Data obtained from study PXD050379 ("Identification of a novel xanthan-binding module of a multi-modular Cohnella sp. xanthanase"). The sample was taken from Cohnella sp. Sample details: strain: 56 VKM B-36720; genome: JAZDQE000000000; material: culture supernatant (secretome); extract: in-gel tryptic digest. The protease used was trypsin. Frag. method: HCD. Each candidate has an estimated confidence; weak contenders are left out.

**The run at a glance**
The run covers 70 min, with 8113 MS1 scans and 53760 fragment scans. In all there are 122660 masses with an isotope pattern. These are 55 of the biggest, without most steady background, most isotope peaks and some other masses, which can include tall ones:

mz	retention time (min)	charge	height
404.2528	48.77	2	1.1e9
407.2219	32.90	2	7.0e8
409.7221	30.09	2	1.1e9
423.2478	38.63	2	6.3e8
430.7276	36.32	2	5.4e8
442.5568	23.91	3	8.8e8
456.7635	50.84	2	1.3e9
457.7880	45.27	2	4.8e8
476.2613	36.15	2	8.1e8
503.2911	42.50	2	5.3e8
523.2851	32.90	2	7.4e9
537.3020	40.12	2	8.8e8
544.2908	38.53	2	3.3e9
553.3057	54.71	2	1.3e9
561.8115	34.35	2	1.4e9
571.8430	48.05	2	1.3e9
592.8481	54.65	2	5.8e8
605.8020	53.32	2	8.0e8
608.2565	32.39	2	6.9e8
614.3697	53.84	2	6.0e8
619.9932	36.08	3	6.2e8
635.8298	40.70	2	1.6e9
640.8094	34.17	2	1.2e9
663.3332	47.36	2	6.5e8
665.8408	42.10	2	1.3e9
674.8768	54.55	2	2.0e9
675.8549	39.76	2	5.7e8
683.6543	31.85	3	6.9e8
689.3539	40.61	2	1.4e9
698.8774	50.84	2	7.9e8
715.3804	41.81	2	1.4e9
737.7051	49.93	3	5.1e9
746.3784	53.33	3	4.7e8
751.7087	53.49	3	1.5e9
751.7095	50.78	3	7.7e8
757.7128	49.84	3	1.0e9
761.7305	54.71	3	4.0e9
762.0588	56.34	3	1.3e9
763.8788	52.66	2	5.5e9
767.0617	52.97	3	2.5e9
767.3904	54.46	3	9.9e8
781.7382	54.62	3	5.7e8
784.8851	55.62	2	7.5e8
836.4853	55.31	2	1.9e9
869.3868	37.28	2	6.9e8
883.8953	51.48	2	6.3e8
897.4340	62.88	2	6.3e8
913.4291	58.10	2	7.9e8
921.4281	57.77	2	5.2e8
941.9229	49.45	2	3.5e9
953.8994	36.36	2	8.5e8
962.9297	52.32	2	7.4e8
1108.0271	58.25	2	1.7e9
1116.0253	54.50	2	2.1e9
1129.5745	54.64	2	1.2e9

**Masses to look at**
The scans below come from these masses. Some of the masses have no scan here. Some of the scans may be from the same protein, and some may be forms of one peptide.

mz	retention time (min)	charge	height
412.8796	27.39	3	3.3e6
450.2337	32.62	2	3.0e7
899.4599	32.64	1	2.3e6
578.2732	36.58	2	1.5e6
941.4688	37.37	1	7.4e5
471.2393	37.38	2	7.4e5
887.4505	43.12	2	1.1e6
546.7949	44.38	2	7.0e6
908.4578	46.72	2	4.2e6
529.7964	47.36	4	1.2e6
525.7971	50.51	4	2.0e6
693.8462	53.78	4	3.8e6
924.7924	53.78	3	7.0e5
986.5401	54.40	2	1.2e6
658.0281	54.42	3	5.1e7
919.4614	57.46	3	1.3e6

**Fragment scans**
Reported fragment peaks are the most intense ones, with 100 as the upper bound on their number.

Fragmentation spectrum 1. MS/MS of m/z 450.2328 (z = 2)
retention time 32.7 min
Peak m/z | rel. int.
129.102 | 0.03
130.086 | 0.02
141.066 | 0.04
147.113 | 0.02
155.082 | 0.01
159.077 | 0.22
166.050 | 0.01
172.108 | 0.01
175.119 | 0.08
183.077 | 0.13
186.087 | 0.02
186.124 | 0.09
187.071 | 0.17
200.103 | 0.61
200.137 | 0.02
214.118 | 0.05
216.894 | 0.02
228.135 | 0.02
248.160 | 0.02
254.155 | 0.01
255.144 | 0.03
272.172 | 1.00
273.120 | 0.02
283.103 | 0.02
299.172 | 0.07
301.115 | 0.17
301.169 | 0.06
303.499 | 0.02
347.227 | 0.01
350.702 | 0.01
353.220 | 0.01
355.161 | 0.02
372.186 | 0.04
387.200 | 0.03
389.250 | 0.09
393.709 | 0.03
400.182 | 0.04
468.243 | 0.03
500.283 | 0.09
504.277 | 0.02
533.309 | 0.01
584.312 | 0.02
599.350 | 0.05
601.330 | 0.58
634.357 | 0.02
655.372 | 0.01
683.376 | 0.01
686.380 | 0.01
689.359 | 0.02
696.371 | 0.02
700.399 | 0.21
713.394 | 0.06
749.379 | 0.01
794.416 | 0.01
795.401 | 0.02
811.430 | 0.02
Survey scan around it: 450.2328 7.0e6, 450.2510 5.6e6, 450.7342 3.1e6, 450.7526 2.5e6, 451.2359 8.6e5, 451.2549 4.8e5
Explained peaks: 175.119 (y1 +R) | 272.172 (y2 +P) | 387.200 (y3 +D) | 500.283 (y4 +I) | 599.350 (y5 +V) | 713.394 (y6 +N) | 187.071 (b2 +DA) | 301.115 (b3 +N) | 400.182 (b4 +V) | 255.144 (y2-NH3) | 696.371 (y6-NH3) | 283.103 (b3-H2O) | 159.077 (a2) | 273.120 (a3) | 372.186 (a4) | 186.087 (internal AN) | 186.124 (internal NV-CO) | 214.118 (internal NV)
Hits:
1. DANVIDPR - 0.99
Source protein: Class II fructose-1,6-bisphosphate aldolase (fba, A0ABT6TRJ3, Cohnella hashimotonis)

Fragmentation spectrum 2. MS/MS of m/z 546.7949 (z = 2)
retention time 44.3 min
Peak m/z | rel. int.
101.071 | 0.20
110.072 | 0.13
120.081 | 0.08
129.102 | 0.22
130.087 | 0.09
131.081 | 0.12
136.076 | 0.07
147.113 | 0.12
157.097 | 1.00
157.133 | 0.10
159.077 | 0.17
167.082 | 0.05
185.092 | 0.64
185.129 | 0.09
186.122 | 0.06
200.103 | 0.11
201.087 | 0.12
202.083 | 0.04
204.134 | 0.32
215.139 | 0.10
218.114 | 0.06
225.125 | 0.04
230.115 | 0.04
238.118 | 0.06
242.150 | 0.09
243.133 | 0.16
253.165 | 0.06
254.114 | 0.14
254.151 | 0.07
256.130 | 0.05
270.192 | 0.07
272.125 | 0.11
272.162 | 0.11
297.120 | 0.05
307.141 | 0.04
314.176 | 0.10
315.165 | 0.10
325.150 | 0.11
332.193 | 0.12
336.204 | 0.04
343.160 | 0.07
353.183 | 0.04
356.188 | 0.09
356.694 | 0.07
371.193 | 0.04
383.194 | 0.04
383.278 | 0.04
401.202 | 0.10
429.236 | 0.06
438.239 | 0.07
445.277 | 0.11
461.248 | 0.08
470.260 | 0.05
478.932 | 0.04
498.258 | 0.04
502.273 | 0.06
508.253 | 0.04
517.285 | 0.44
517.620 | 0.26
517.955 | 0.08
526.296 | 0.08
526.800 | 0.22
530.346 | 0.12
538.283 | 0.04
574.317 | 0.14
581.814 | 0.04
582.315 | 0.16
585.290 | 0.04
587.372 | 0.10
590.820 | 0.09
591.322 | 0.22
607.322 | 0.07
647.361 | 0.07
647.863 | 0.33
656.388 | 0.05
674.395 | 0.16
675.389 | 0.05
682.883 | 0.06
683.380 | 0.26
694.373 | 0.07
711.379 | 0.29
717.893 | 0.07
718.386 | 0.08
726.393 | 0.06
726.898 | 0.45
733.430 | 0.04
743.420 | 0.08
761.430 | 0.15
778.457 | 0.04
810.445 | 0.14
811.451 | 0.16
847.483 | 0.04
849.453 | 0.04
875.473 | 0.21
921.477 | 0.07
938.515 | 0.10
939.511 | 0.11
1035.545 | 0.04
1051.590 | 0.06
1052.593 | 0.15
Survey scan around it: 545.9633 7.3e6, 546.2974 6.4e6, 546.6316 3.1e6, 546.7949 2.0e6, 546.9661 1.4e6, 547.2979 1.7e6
Explained peaks: 218.114 (y2 +QA) | 270.192 (b2 +IR) | 383.278 (b3 +L) | 530.346 (b4 +F) | 587.372 (b5 +G) | 674.395 (b6 +S) | 761.430 (b7 +S) | 875.473 (b8 +N) | 438.239 (b8++) | 502.273 (b9++ +Q) | 200.103 (y2-H2O) | 201.087 (y2-NH3) | 253.165 (b2-NH3) | 656.388 (b6-H2O) | 743.420 (b7-H2O) | 429.236 (b8-H2O++) | 847.483 (a8) | 538.283 (parent-NH3++) | 101.071 (imm. Q) | 120.081 (imm. F)
Hits:
1. IRLFGSSNQA - 0.90
Source protein: Class II fructose-1,6-bisphosphate aldolase (fba, A0ABT6TRJ3, Cohnella hashimotonis)

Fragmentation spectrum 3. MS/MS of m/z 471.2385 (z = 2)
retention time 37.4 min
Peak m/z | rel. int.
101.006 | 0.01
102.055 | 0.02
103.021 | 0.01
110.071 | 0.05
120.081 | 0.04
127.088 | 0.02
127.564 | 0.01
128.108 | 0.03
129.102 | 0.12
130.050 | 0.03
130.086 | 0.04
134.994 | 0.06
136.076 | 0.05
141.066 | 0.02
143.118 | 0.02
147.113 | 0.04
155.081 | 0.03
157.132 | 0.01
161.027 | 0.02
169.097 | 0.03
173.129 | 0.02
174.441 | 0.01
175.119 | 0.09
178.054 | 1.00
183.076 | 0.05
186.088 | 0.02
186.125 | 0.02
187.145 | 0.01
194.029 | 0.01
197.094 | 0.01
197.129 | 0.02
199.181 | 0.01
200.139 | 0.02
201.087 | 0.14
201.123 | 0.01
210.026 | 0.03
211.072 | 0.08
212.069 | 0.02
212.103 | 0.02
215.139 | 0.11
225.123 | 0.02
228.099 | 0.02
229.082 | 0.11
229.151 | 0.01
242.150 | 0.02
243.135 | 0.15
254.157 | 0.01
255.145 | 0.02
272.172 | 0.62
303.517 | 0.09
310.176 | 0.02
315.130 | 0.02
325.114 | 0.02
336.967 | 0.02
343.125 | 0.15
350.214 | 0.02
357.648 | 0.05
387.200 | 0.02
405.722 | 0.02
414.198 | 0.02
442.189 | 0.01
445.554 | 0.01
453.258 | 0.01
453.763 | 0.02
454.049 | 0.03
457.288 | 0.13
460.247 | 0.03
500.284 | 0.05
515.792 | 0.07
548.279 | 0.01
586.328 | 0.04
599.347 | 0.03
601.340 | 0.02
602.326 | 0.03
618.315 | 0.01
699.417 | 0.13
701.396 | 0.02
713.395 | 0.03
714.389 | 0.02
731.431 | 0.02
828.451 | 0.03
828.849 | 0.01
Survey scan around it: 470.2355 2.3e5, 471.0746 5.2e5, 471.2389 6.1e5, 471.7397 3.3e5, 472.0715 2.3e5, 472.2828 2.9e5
Against scan 1, this peptide measures about 42.01 Da heavier. Shared peaks include scan 1's y1, y2, y3, y4, y5 and y6. Shifted by that mass: that scan's b2 to 229.082, b3 to 343.125, b4 to 442.189.
Explained peaks: 175.119 (y1 +R) | 272.172 (y2 +P) | 387.200 (y3 +D) | 500.284 (y4 +I) | 599.347 (y5 +V) | 713.395 (y6 +N) | 229.082 (b2 +(+42.01)-DA) | 343.125 (b3 +N) | 442.189 (b4 +V) | 255.145 (y2-NH3) | 211.072 (b2-H2O) | 325.114 (b3-H2O) | 130.050 (a1) | 201.087 (a2) | 315.130 (a3) | 414.198 (a4)
Hits:
1. (+42.01)-DANVIDPR - 0.85
Source protein: Class II fructose-1,6-bisphosphate aldolase (fba, A0ABT6TRJ3, Cohnella hashimotonis)

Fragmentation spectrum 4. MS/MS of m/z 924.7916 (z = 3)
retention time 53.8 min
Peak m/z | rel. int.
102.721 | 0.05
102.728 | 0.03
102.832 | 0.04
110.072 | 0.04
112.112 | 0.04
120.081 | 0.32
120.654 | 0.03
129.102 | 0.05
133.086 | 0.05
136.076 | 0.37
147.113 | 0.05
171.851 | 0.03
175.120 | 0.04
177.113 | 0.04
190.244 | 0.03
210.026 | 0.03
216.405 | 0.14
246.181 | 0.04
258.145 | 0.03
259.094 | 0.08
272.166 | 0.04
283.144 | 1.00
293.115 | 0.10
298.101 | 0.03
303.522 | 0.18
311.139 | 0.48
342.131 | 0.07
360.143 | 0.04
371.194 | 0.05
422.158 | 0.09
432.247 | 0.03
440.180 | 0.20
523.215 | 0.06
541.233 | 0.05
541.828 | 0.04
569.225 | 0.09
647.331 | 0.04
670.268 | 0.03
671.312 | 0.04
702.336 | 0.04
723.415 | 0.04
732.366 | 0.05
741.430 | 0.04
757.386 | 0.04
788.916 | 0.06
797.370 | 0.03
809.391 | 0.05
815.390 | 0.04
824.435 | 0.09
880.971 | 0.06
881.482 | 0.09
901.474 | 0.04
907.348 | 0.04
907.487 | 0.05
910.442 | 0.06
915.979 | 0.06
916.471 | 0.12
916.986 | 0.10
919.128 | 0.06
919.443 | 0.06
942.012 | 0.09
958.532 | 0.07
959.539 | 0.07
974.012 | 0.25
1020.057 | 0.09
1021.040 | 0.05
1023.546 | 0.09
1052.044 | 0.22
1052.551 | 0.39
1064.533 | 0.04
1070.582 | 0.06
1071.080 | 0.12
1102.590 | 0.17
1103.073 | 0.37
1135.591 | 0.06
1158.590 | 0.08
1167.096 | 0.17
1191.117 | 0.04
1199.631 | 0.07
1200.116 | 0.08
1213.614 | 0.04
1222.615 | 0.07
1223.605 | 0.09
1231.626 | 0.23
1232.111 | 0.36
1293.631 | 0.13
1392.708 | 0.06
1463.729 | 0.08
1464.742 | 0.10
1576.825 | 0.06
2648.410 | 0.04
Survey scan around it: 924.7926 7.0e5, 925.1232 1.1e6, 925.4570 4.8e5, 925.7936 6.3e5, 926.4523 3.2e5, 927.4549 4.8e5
Explained peaks: 147.113 (y1 +K) | 246.181 (y2 +V) | 432.247 (y4 +GE) | 723.415 (y6 +YK) | 1064.533 (y9 +HGM(+15.99)) | 1293.631 (y12 +GTA) | 1392.708 (y13 +V) | 1463.729 (y14 +A) | 732.366 (y14++) | 1576.825 (y15 +I) | 788.916 (y15++) | 824.435 (y16++ +A) | 880.971 (y17++ +L) | 974.012 (y19++ +DA) | 1023.546 (y20++ +V) | 1052.044 (y21++ +G) | 1102.590 (y22++ +T) | 1167.096 (y23++ +E) | 1231.626 (y24++ +E) | 311.139 (b2 +FY) | 440.180 (b3 +E) | 569.225 (b4 +E) | 670.268 (b5 +T) | 129.102 (y1-H2O) | 272.166 (y5-NH3++) | 910.442 (y8-NH3) | 907.487 (y18-H2O++) | 942.012 (y19-CH4SO++) | 1020.057 (y21-CH4SO++) | 1070.582 (y22-CH4SO++) | 1158.590 (y23-NH3++) | 1222.615 (y24-H2O++) | 283.144 (a2) | 541.233 (a4) | 919.128 (parent-NH3+++) | 258.145 (internal TGV) | 259.094 (internal EE) | 293.115 (internal YE) | 342.131 (internal EET-H2O) | 360.143 (internal EET) | 371.194 (internal DALA) | 422.158 (internal YEE) | 110.072 (imm. H) | 120.081 (imm. F) | 136.076 (imm. Y) | 1052.551 (y21++ isotope) | 1071.080 (y22-CH4SO++ isotope) | 1464.742 (y14 isotope)
Hits:
1. FYEETGVDALAIAVGTAHGM(+15.99)YKGEVK - 0.99
Source protein: Class II fructose-1,6-bisphosphate aldolase (fba, A0ABT6TRJ3, Cohnella hashimotonis)

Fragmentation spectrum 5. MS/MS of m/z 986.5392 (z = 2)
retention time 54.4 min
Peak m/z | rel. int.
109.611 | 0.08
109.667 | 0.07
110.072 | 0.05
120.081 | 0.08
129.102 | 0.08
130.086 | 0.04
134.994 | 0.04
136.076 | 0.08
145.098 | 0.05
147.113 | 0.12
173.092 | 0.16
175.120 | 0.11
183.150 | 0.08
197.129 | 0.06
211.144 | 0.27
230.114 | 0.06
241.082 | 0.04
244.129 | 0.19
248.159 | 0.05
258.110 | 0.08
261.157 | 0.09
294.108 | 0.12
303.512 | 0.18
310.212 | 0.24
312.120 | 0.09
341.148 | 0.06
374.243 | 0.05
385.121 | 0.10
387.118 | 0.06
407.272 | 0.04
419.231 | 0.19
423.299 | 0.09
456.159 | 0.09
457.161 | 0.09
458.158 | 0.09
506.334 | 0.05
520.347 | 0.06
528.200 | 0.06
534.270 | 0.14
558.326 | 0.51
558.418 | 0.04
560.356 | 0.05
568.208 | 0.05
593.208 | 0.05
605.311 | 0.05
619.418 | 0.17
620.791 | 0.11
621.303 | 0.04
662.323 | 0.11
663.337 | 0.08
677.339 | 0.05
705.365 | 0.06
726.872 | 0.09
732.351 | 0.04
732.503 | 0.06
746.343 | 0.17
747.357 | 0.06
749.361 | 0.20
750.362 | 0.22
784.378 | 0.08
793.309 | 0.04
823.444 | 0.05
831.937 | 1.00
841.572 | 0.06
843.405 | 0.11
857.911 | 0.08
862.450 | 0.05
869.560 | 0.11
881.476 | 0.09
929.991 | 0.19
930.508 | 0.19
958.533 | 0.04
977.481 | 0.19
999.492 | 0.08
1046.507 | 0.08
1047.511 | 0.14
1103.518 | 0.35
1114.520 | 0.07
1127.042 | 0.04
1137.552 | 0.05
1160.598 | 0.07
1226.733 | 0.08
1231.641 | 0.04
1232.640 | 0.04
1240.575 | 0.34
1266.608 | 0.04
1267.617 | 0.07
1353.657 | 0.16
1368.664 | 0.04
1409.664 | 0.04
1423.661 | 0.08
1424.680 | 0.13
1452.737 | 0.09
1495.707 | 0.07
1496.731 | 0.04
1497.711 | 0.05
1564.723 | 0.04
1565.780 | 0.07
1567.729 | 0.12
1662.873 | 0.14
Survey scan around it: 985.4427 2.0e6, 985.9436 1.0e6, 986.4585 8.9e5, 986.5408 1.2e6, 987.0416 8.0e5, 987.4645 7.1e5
Explained peaks: 175.120 (y1 +R) | 534.270 (y4 +DMI) | 746.343 (y6 +PD) | 1046.507 (y10) | 1103.518 (y11 +G) | 1240.575 (y12 +H) | 620.791 (y12++) | 1353.657 (y13 +L) | 677.339 (y13++) | 1452.737 (y14 +V) | 726.872 (y14++) | 1565.780 (y15 +I) | 1662.873 (y16 +P) | 831.937 (y16++) | 881.476 (y17++ +V) | 929.991 (y18++ +P) | 211.144 (b2 +IP) | 310.212 (b3 +V) | 407.272 (b4 +P) | 520.347 (b5 +I) | 619.418 (b6 +V) | 732.503 (b7 +L) | 869.560 (b8 +H) | 1226.733 (b13) | 183.150 (a2) | 841.572 (a8) | 197.129 (internal PV) | 244.129 (internal SGV) | 423.299 (internal PIVL) | 506.334 (internal PVPIV) | 560.356 (internal PIVLH) | 110.072 (imm. H)
Hits:
1. IPVPIVLHGGSGVPDDMIR - 0.99
Source protein: Class II fructose-1,6-bisphosphate aldolase (fba, A0ABT6TRJ3, Cohnella hashimotonis)

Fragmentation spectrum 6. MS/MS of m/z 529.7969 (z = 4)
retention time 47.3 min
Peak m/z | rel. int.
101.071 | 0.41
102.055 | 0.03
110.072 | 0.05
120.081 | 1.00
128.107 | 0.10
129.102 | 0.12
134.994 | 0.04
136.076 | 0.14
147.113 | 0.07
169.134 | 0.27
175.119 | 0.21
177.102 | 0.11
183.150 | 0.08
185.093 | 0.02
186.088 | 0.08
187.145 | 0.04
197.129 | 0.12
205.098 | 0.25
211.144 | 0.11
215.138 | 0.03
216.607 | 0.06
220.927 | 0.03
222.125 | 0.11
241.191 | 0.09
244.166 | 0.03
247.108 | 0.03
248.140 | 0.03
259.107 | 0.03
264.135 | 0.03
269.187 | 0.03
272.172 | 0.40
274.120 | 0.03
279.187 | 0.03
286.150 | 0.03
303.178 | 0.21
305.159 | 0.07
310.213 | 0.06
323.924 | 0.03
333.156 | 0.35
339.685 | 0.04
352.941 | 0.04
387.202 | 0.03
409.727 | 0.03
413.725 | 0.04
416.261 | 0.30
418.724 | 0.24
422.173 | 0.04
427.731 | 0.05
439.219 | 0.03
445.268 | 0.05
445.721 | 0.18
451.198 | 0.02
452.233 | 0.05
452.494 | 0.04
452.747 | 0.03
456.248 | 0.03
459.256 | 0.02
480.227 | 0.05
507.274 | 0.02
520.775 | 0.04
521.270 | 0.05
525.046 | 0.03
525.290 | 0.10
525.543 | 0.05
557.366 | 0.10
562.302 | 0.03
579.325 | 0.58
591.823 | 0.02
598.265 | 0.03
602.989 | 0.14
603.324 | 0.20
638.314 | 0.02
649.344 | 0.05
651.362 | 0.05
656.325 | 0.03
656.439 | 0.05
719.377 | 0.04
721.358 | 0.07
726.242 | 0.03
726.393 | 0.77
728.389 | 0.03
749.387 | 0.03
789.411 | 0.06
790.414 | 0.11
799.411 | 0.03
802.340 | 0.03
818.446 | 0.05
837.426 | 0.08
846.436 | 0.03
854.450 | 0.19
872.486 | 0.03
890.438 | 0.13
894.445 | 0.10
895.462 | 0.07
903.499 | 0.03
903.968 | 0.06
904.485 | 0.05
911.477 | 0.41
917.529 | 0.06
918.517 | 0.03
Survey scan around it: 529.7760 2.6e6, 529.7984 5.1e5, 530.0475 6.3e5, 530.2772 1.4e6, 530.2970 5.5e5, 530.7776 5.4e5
Compared with scan 5, the neutral mass is about 144.09 Da heavier. Recurring here: that scan's b2 and b3. Shifted by that mass, divided by the ion's charge: scan 5's y6 to 890.438 (y7 here), y13++ to 749.387 (y14++ here), y16++ to 903.968 (y17++ here).
Explained peaks: 147.113 (y1 +K) | 339.685 (y5++) | 890.438 (y7 +PD) | 445.721 (y7++) | 749.387 (y14++) | 903.968 (y17++ +PIV) | 602.989 (y17+++) | 452.494 (y17++++) | 211.144 (b2 +IP) | 310.213 (b3 +V) | 129.102 (y1-H2O) | 413.725 (y7-CH4SO++) | 846.436 (y16-H2O++) | 895.462 (y17-NH3++) | 183.150 (a2) | 525.290 (parent-H2O++++) | 525.543 (parent-NH3++++) | 110.072 (imm. H) | 452.747 (y17++++ isotope) | 603.324 (y17+++ isotope)
Hits:
1. IPVPIVLHGGSGVPDDM(+15.99)IRK - 0.90
Source protein: Class II fructose-1,6-bisphosphate aldolase (fba, A0ABT6TRJ3, Cohnella hashimotonis)

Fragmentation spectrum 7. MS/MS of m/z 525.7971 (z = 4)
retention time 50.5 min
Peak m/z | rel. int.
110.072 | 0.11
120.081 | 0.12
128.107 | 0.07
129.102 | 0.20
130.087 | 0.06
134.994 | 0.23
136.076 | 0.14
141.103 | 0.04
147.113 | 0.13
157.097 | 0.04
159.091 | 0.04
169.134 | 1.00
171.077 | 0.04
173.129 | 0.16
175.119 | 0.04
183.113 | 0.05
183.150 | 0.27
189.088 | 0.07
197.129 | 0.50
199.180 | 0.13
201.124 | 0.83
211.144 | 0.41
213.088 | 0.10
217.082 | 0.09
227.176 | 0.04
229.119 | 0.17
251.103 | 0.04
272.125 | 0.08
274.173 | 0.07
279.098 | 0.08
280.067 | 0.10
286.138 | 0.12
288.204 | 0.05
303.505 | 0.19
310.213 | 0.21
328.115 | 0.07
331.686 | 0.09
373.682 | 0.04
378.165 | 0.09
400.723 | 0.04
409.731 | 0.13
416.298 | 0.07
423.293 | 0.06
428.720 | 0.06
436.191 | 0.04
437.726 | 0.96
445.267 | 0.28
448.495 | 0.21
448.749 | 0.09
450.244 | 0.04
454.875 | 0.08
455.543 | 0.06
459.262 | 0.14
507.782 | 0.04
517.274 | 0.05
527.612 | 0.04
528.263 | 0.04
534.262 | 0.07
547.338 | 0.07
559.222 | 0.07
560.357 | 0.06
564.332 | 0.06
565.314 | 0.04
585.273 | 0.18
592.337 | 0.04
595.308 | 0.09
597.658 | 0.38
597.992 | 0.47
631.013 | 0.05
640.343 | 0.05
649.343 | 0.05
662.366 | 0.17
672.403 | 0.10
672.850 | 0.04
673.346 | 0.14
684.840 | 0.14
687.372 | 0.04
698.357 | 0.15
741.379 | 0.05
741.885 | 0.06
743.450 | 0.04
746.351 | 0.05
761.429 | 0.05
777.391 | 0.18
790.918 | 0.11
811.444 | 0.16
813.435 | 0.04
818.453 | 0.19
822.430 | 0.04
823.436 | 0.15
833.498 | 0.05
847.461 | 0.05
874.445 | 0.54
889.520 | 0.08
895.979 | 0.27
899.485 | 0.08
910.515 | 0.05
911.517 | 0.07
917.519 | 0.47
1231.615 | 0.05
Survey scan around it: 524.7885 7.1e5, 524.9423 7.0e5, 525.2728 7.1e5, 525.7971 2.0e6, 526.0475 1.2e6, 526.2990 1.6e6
Compared with scan 6, the neutral mass is about 16.00 Da lighter. The peaks in common include that scan's b2, b3 and y1. Shifted by that mass, divided by the ion's charge: scan 6's y5++ to 331.686, y7 to 874.445, y7++ to 437.726, y14++ to 741.379, y17++ to 895.979.
Explained peaks: 147.113 (y1 +K) | 416.298 (y3 +IR) | 547.338 (y4 +M) | 274.173 (y4++) | 662.366 (y5 +D) | 331.686 (y5++) | 777.391 (y6 +D) | 874.445 (y7 +P) | 437.726 (y7++) | 1231.615 (y12) | 684.840 (y13++ +H) | 741.379 (y14++ +L) | 790.918 (y15++ +V) | 527.612 (y15+++) | 847.461 (y16++ +I) | 895.979 (y17++ +P) | 597.658 (y17+++) | 448.495 (y17++++) | 211.144 (b2 +IP) | 310.213 (b3 +V) | 564.332 (b12++) | 899.485 (b18++) | 129.102 (y1-H2O) | 130.087 (y1-NH3) | 428.720 (y7-H2O++) | 183.150 (a2) | 328.115 (internal PDD) | 560.357 (internal PIVLH) | 110.072 (imm. H) | 448.749 (y17++++ isotope) | 597.992 (y17+++ isotope) | 741.885 (y14++ isotope)
Hits:
1. IPVPIVLHGGSGVPDDMIRK - 0.99
Source protein: Class II fructose-1,6-bisphosphate aldolase (fba, A0ABT6TRJ3, Cohnella hashimotonis)

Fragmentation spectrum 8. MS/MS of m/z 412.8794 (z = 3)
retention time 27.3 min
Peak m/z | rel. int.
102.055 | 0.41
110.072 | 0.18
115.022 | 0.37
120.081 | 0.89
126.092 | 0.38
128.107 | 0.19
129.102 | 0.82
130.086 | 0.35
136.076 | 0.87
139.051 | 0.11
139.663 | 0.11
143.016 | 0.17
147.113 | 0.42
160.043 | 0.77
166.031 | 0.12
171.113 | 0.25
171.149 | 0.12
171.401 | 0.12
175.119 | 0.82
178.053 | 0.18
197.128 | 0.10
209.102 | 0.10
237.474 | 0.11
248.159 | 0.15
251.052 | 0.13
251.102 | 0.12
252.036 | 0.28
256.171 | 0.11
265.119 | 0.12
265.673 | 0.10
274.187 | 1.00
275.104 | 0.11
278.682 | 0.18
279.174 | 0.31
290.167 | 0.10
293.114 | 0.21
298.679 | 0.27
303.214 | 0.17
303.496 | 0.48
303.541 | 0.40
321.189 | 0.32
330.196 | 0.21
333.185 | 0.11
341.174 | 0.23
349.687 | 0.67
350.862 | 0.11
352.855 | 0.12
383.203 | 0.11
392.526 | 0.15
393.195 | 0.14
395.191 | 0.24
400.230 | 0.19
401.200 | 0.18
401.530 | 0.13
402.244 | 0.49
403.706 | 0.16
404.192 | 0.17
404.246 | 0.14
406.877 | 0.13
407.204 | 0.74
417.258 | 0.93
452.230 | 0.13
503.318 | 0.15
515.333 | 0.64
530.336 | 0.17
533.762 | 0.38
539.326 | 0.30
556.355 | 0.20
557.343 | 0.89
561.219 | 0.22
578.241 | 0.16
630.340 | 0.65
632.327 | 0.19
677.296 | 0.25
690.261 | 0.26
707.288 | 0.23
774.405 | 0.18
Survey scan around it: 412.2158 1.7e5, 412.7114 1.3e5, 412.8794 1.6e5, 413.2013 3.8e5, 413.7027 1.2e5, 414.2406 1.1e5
Explained peaks: 175.119 (y1 +R) | 303.214 (y2 +K) | 417.258 (y3 +N) | 530.336 (y4 +I) | 265.673 (y4++) | 330.196 (y5++ +E) | 774.405 (y6 +D) | 452.230 (y7++ +E) | 533.762 (y8++ +Y) | 171.113 (b1 +(+42.01)-K) | 578.241 (b4 +YED) | 707.288 (b5 +E) | 400.230 (y3-NH3) | 321.189 (y5-H2O++) | 561.219 (b4-NH3) | 690.261 (b5-NH3) | 406.877 (parent-H2O+++) | 407.204 (parent-NH3+++) | 102.055 (imm. E) | 136.076 (imm. Y)
Hits:
1. (+42.01)-KYEDEINKR - 0.90
Source protein: Keratin, type II cytoskeletal 2 epidermal (KRT2, P35908, Homo sapiens) (or a close relative), a common contaminant

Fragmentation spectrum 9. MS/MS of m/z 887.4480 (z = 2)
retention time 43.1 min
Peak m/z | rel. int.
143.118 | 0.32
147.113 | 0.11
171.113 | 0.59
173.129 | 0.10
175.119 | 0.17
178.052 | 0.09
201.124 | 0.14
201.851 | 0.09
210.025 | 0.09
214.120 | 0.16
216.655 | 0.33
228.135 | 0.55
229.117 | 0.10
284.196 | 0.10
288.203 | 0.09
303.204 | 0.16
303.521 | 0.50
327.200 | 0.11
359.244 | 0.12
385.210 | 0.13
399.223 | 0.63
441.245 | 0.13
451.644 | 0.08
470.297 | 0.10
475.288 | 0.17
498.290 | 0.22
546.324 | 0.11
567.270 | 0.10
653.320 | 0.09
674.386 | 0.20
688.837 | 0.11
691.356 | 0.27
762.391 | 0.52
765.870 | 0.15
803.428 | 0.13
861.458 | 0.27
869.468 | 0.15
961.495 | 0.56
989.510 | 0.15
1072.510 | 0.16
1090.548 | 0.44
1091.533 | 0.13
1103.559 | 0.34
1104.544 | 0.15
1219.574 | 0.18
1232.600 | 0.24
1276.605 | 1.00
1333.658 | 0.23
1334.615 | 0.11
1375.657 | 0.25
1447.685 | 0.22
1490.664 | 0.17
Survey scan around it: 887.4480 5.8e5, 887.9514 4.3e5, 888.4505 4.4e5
Explained peaks: 175.119 (y1 +R) | 288.203 (y2 +I) | 359.244 (y3 +A) | 691.356 (y6 +C(+57.02)TA) | 762.391 (y7 +A) | 861.458 (y8 +V) | 989.510 (y9 +Q) | 1103.559 (y10 +N) | 1232.600 (y11 +E) | 1333.658 (y12 +T) | 1447.685 (y13 +N) | 228.135 (b2 +IN) | 327.200 (b3 +V) | 441.245 (b4 +N) | 653.320 (b6-H2O)
Hits:
1. INVNTENQVAC(+57.02)TAAIR - 0.99
Source protein: Class II fructose-1,6-bisphosphate aldolase (fba, A0ABT6TRJ3, Cohnella hashimotonis)

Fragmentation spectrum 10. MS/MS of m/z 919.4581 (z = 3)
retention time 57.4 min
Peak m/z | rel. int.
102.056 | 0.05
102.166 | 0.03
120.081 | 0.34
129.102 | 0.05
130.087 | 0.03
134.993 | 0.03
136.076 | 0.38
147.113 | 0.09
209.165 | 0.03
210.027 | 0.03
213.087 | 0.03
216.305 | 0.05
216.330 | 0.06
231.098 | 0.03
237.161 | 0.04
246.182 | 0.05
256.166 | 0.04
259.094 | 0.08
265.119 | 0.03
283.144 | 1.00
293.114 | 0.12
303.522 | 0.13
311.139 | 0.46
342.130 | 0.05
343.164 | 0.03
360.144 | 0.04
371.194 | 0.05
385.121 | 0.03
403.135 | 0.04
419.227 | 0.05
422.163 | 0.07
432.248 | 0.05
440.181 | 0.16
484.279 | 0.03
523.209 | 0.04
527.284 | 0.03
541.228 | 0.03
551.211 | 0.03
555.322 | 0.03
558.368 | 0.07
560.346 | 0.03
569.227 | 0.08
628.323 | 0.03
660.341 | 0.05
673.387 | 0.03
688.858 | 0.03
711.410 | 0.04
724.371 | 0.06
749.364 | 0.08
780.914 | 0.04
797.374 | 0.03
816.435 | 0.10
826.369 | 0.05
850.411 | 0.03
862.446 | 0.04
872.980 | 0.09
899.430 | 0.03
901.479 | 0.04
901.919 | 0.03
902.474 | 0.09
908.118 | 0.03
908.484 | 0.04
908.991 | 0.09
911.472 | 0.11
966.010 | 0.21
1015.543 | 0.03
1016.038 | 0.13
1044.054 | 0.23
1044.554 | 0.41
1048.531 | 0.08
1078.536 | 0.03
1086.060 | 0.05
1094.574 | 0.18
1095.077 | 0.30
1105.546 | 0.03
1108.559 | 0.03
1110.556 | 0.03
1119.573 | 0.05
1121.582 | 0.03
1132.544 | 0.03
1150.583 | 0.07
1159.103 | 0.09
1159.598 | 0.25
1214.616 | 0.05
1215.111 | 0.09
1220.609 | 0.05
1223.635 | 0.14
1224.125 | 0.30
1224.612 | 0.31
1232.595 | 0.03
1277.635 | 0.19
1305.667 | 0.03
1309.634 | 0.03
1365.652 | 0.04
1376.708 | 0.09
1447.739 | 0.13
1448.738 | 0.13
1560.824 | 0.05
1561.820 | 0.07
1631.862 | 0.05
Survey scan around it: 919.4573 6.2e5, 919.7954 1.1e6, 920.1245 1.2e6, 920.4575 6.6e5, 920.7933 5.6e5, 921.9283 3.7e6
Against scan 4, the neutral mass is about 16.00 Da lighter. The peaks in common include that scan's b2, b3, b4, y1, y2 and y4. Shifted by that mass, divided by the ion's charge: that scan's y9 to 1048.531, y12 to 1277.635, y13 to 1376.708, y14 to 1447.739, y14++ to 724.371.
Explained peaks: 147.113 (y1 +K) | 246.182 (y2 +V) | 432.248 (y4 +GE) | 560.346 (y5 +K) | 911.472 (y8 +GMY) | 1048.531 (y9 +H) | 1119.573 (y10 +A) | 1220.609 (y11 +T) | 1277.635 (y12 +G) | 1376.708 (y13 +V) | 688.858 (y13++) | 1447.739 (y14 +A) | 724.371 (y14++) | 1560.824 (y15 +I) | 780.914 (y15++) | 1631.862 (y16 +A) | 816.435 (y16++) | 872.980 (y17++ +L) | 908.484 (y18++ +A) | 966.010 (y19++ +D) | 1015.543 (y20++ +V) | 1044.054 (y21++ +G) | 1094.574 (y22++ +T) | 1159.103 (y23++ +E) | 1223.635 (y24++ +E) | 311.139 (b2 +FY) | 440.181 (b3 +E) | 569.227 (b4 +E) | 826.369 (b7 +TGV) | 1309.634 (b12) | 129.102 (y1-H2O) | 130.087 (y1-NH3) | 1086.060 (y22-NH3++) | 1150.583 (y23-NH3++) | 1214.616 (y24-H2O++) | 1215.111 (y24-NH3++) | 551.211 (b4-H2O) | 283.144 (a2) | 541.228 (a4) | 213.087 (internal ET-H2O) | 231.098 (internal ET) | 256.166 (internal ALA) | 259.094 (internal EE) | 265.119 (internal YE-CO) | 293.114 (internal YE) | 342.130 (internal EET-H2O) | 343.164 (internal GVDA) | 360.144 (internal EET) | 371.194 (internal DALA) | 523.209 (internal YEET) | 102.056 (imm. E) | 120.081 (imm. F) | 136.076 (imm. Y) | 908.991 (y18++ isotope) | 1044.554 (y21++ isotope) | 1095.077 (y22++ isotope) | 1159.598 (y23++ isotope) | 1448.738 (y14 isotope) | 1561.820 (y15 isotope)
Hits:
1. FYEETGVDALAIAVGTAHGMYKGEVK - 0.99
Source protein: Class II fructose-1,6-bisphosphate aldolase (fba, A0ABT6TRJ3, Cohnella hashimotonis)

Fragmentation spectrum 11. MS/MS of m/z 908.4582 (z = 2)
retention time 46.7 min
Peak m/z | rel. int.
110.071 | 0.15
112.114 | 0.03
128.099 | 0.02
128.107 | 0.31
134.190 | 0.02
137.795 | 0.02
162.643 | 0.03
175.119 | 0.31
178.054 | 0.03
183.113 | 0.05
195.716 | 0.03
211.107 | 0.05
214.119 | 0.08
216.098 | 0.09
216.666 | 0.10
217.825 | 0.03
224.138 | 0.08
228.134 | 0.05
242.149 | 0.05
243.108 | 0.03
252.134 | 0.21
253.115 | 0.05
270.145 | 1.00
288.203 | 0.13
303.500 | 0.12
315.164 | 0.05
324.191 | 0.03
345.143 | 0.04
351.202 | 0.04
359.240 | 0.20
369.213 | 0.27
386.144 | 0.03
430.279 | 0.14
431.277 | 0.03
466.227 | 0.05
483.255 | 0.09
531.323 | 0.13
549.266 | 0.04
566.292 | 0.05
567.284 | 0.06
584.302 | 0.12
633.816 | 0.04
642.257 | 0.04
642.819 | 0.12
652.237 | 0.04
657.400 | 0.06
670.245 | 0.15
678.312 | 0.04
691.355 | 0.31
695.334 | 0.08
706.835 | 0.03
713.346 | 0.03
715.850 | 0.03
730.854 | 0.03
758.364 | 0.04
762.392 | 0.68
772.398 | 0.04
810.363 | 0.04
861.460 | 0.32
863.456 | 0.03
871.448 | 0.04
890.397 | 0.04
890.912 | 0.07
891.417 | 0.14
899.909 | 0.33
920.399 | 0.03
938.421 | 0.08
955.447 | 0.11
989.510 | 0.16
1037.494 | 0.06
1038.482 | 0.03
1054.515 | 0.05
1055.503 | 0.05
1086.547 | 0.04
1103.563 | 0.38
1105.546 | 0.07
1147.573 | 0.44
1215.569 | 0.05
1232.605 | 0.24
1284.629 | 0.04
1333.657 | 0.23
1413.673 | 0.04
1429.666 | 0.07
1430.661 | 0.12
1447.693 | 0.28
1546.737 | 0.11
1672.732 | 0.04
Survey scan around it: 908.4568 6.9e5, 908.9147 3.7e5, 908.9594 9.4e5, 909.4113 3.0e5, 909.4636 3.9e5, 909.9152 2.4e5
Explained peaks: 175.119 (y1 +R) | 288.203 (y2 +I) | 359.240 (y3 +A) | 430.279 (y4 +A) | 531.323 (y5 +T) | 691.355 (y6 +C(+57.02)) | 762.392 (y7 +A) | 861.460 (y8 +V) | 1103.563 (y10 +NQ) | 1232.605 (y11 +E) | 1333.657 (y12 +T) | 1447.693 (y13 +N) | 270.145 (b2 +(+42.01)-IN) | 369.213 (b3 +V) | 483.255 (b4 +N) | 584.302 (b5 +T) | 713.346 (b6 +E) | 955.447 (b8 +NQ) | 1054.515 (b9 +V) | 1215.569 (y11-NH3) | 1430.661 (y13-NH3) | 252.134 (b2-H2O) | 253.115 (b2-NH3) | 351.202 (b3-H2O) | 466.227 (b4-NH3) | 566.292 (b5-H2O) | 695.334 (b6-H2O) | 810.363 (b7-NH3) | 938.421 (b8-NH3) | 1037.494 (b9-NH3) | 128.107 (a1) | 242.149 (a2) | 214.119 (internal NV) | 216.098 (internal NT) | 228.134 (internal QV) | 243.108 (internal NQ) | 315.164 (internal VNT) | 345.143 (internal NTE)
Hits:
1. (+42.01)-INVNTENQVAC(+57.02)TAAIR - 0.25
Source protein: Class II fructose-1,6-bisphosphate aldolase (fba, A0ABT6TRJ3, Cohnella hashimotonis), if the peptide is right

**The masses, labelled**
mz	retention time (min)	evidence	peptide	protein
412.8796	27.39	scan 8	(+42.01)-KYEDEINKR	KRT2 of Homo sapiens (or a close relative), a contaminant
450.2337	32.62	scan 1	DANVIDPR	fba
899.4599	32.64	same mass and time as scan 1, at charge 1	DANVIDPR	fba
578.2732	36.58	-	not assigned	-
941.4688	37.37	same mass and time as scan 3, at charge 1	(+42.01)-DANVIDPR	fba
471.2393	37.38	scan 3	(+42.01)-DANVIDPR	fba
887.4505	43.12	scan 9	INVNTENQVAC(+57.02)TAAIR	fba
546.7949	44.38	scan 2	IRLFGSSNQA	fba
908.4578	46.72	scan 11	(+42.01)-INVNTENQVAC(+57.02)TAAIR (only a guess)	fba, if the peptide is right
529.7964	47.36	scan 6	IPVPIVLHGGSGVPDDM(+15.99)IRK	fba
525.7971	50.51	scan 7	IPVPIVLHGGSGVPDDMIRK	fba
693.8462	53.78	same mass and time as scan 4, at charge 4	FYEETGVDALAIAVGTAHGM(+15.99)YKGEVK	fba
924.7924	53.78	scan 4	FYEETGVDALAIAVGTAHGM(+15.99)YKGEVK	fba
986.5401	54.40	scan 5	IPVPIVLHGGSGVPDDMIR	fba
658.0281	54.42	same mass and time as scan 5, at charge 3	IPVPIVLHGGSGVPDDMIR	fba
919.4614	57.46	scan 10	FYEETGVDALAIAVGTAHGMYKGEVK	fba

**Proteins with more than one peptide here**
- Scans 1, 2, 3, 4, 5, 6, 7, 9 and 10: 6 peptides of Class II fructose-1,6-bisphosphate aldolase (fba, A0ABT6TRJ3, Cohnella hashimotonis). These scans cover residues 163-188, 201-220, 229-244, 250-257 and 275-284 of its 284 residues. Scan 11 may belong here too.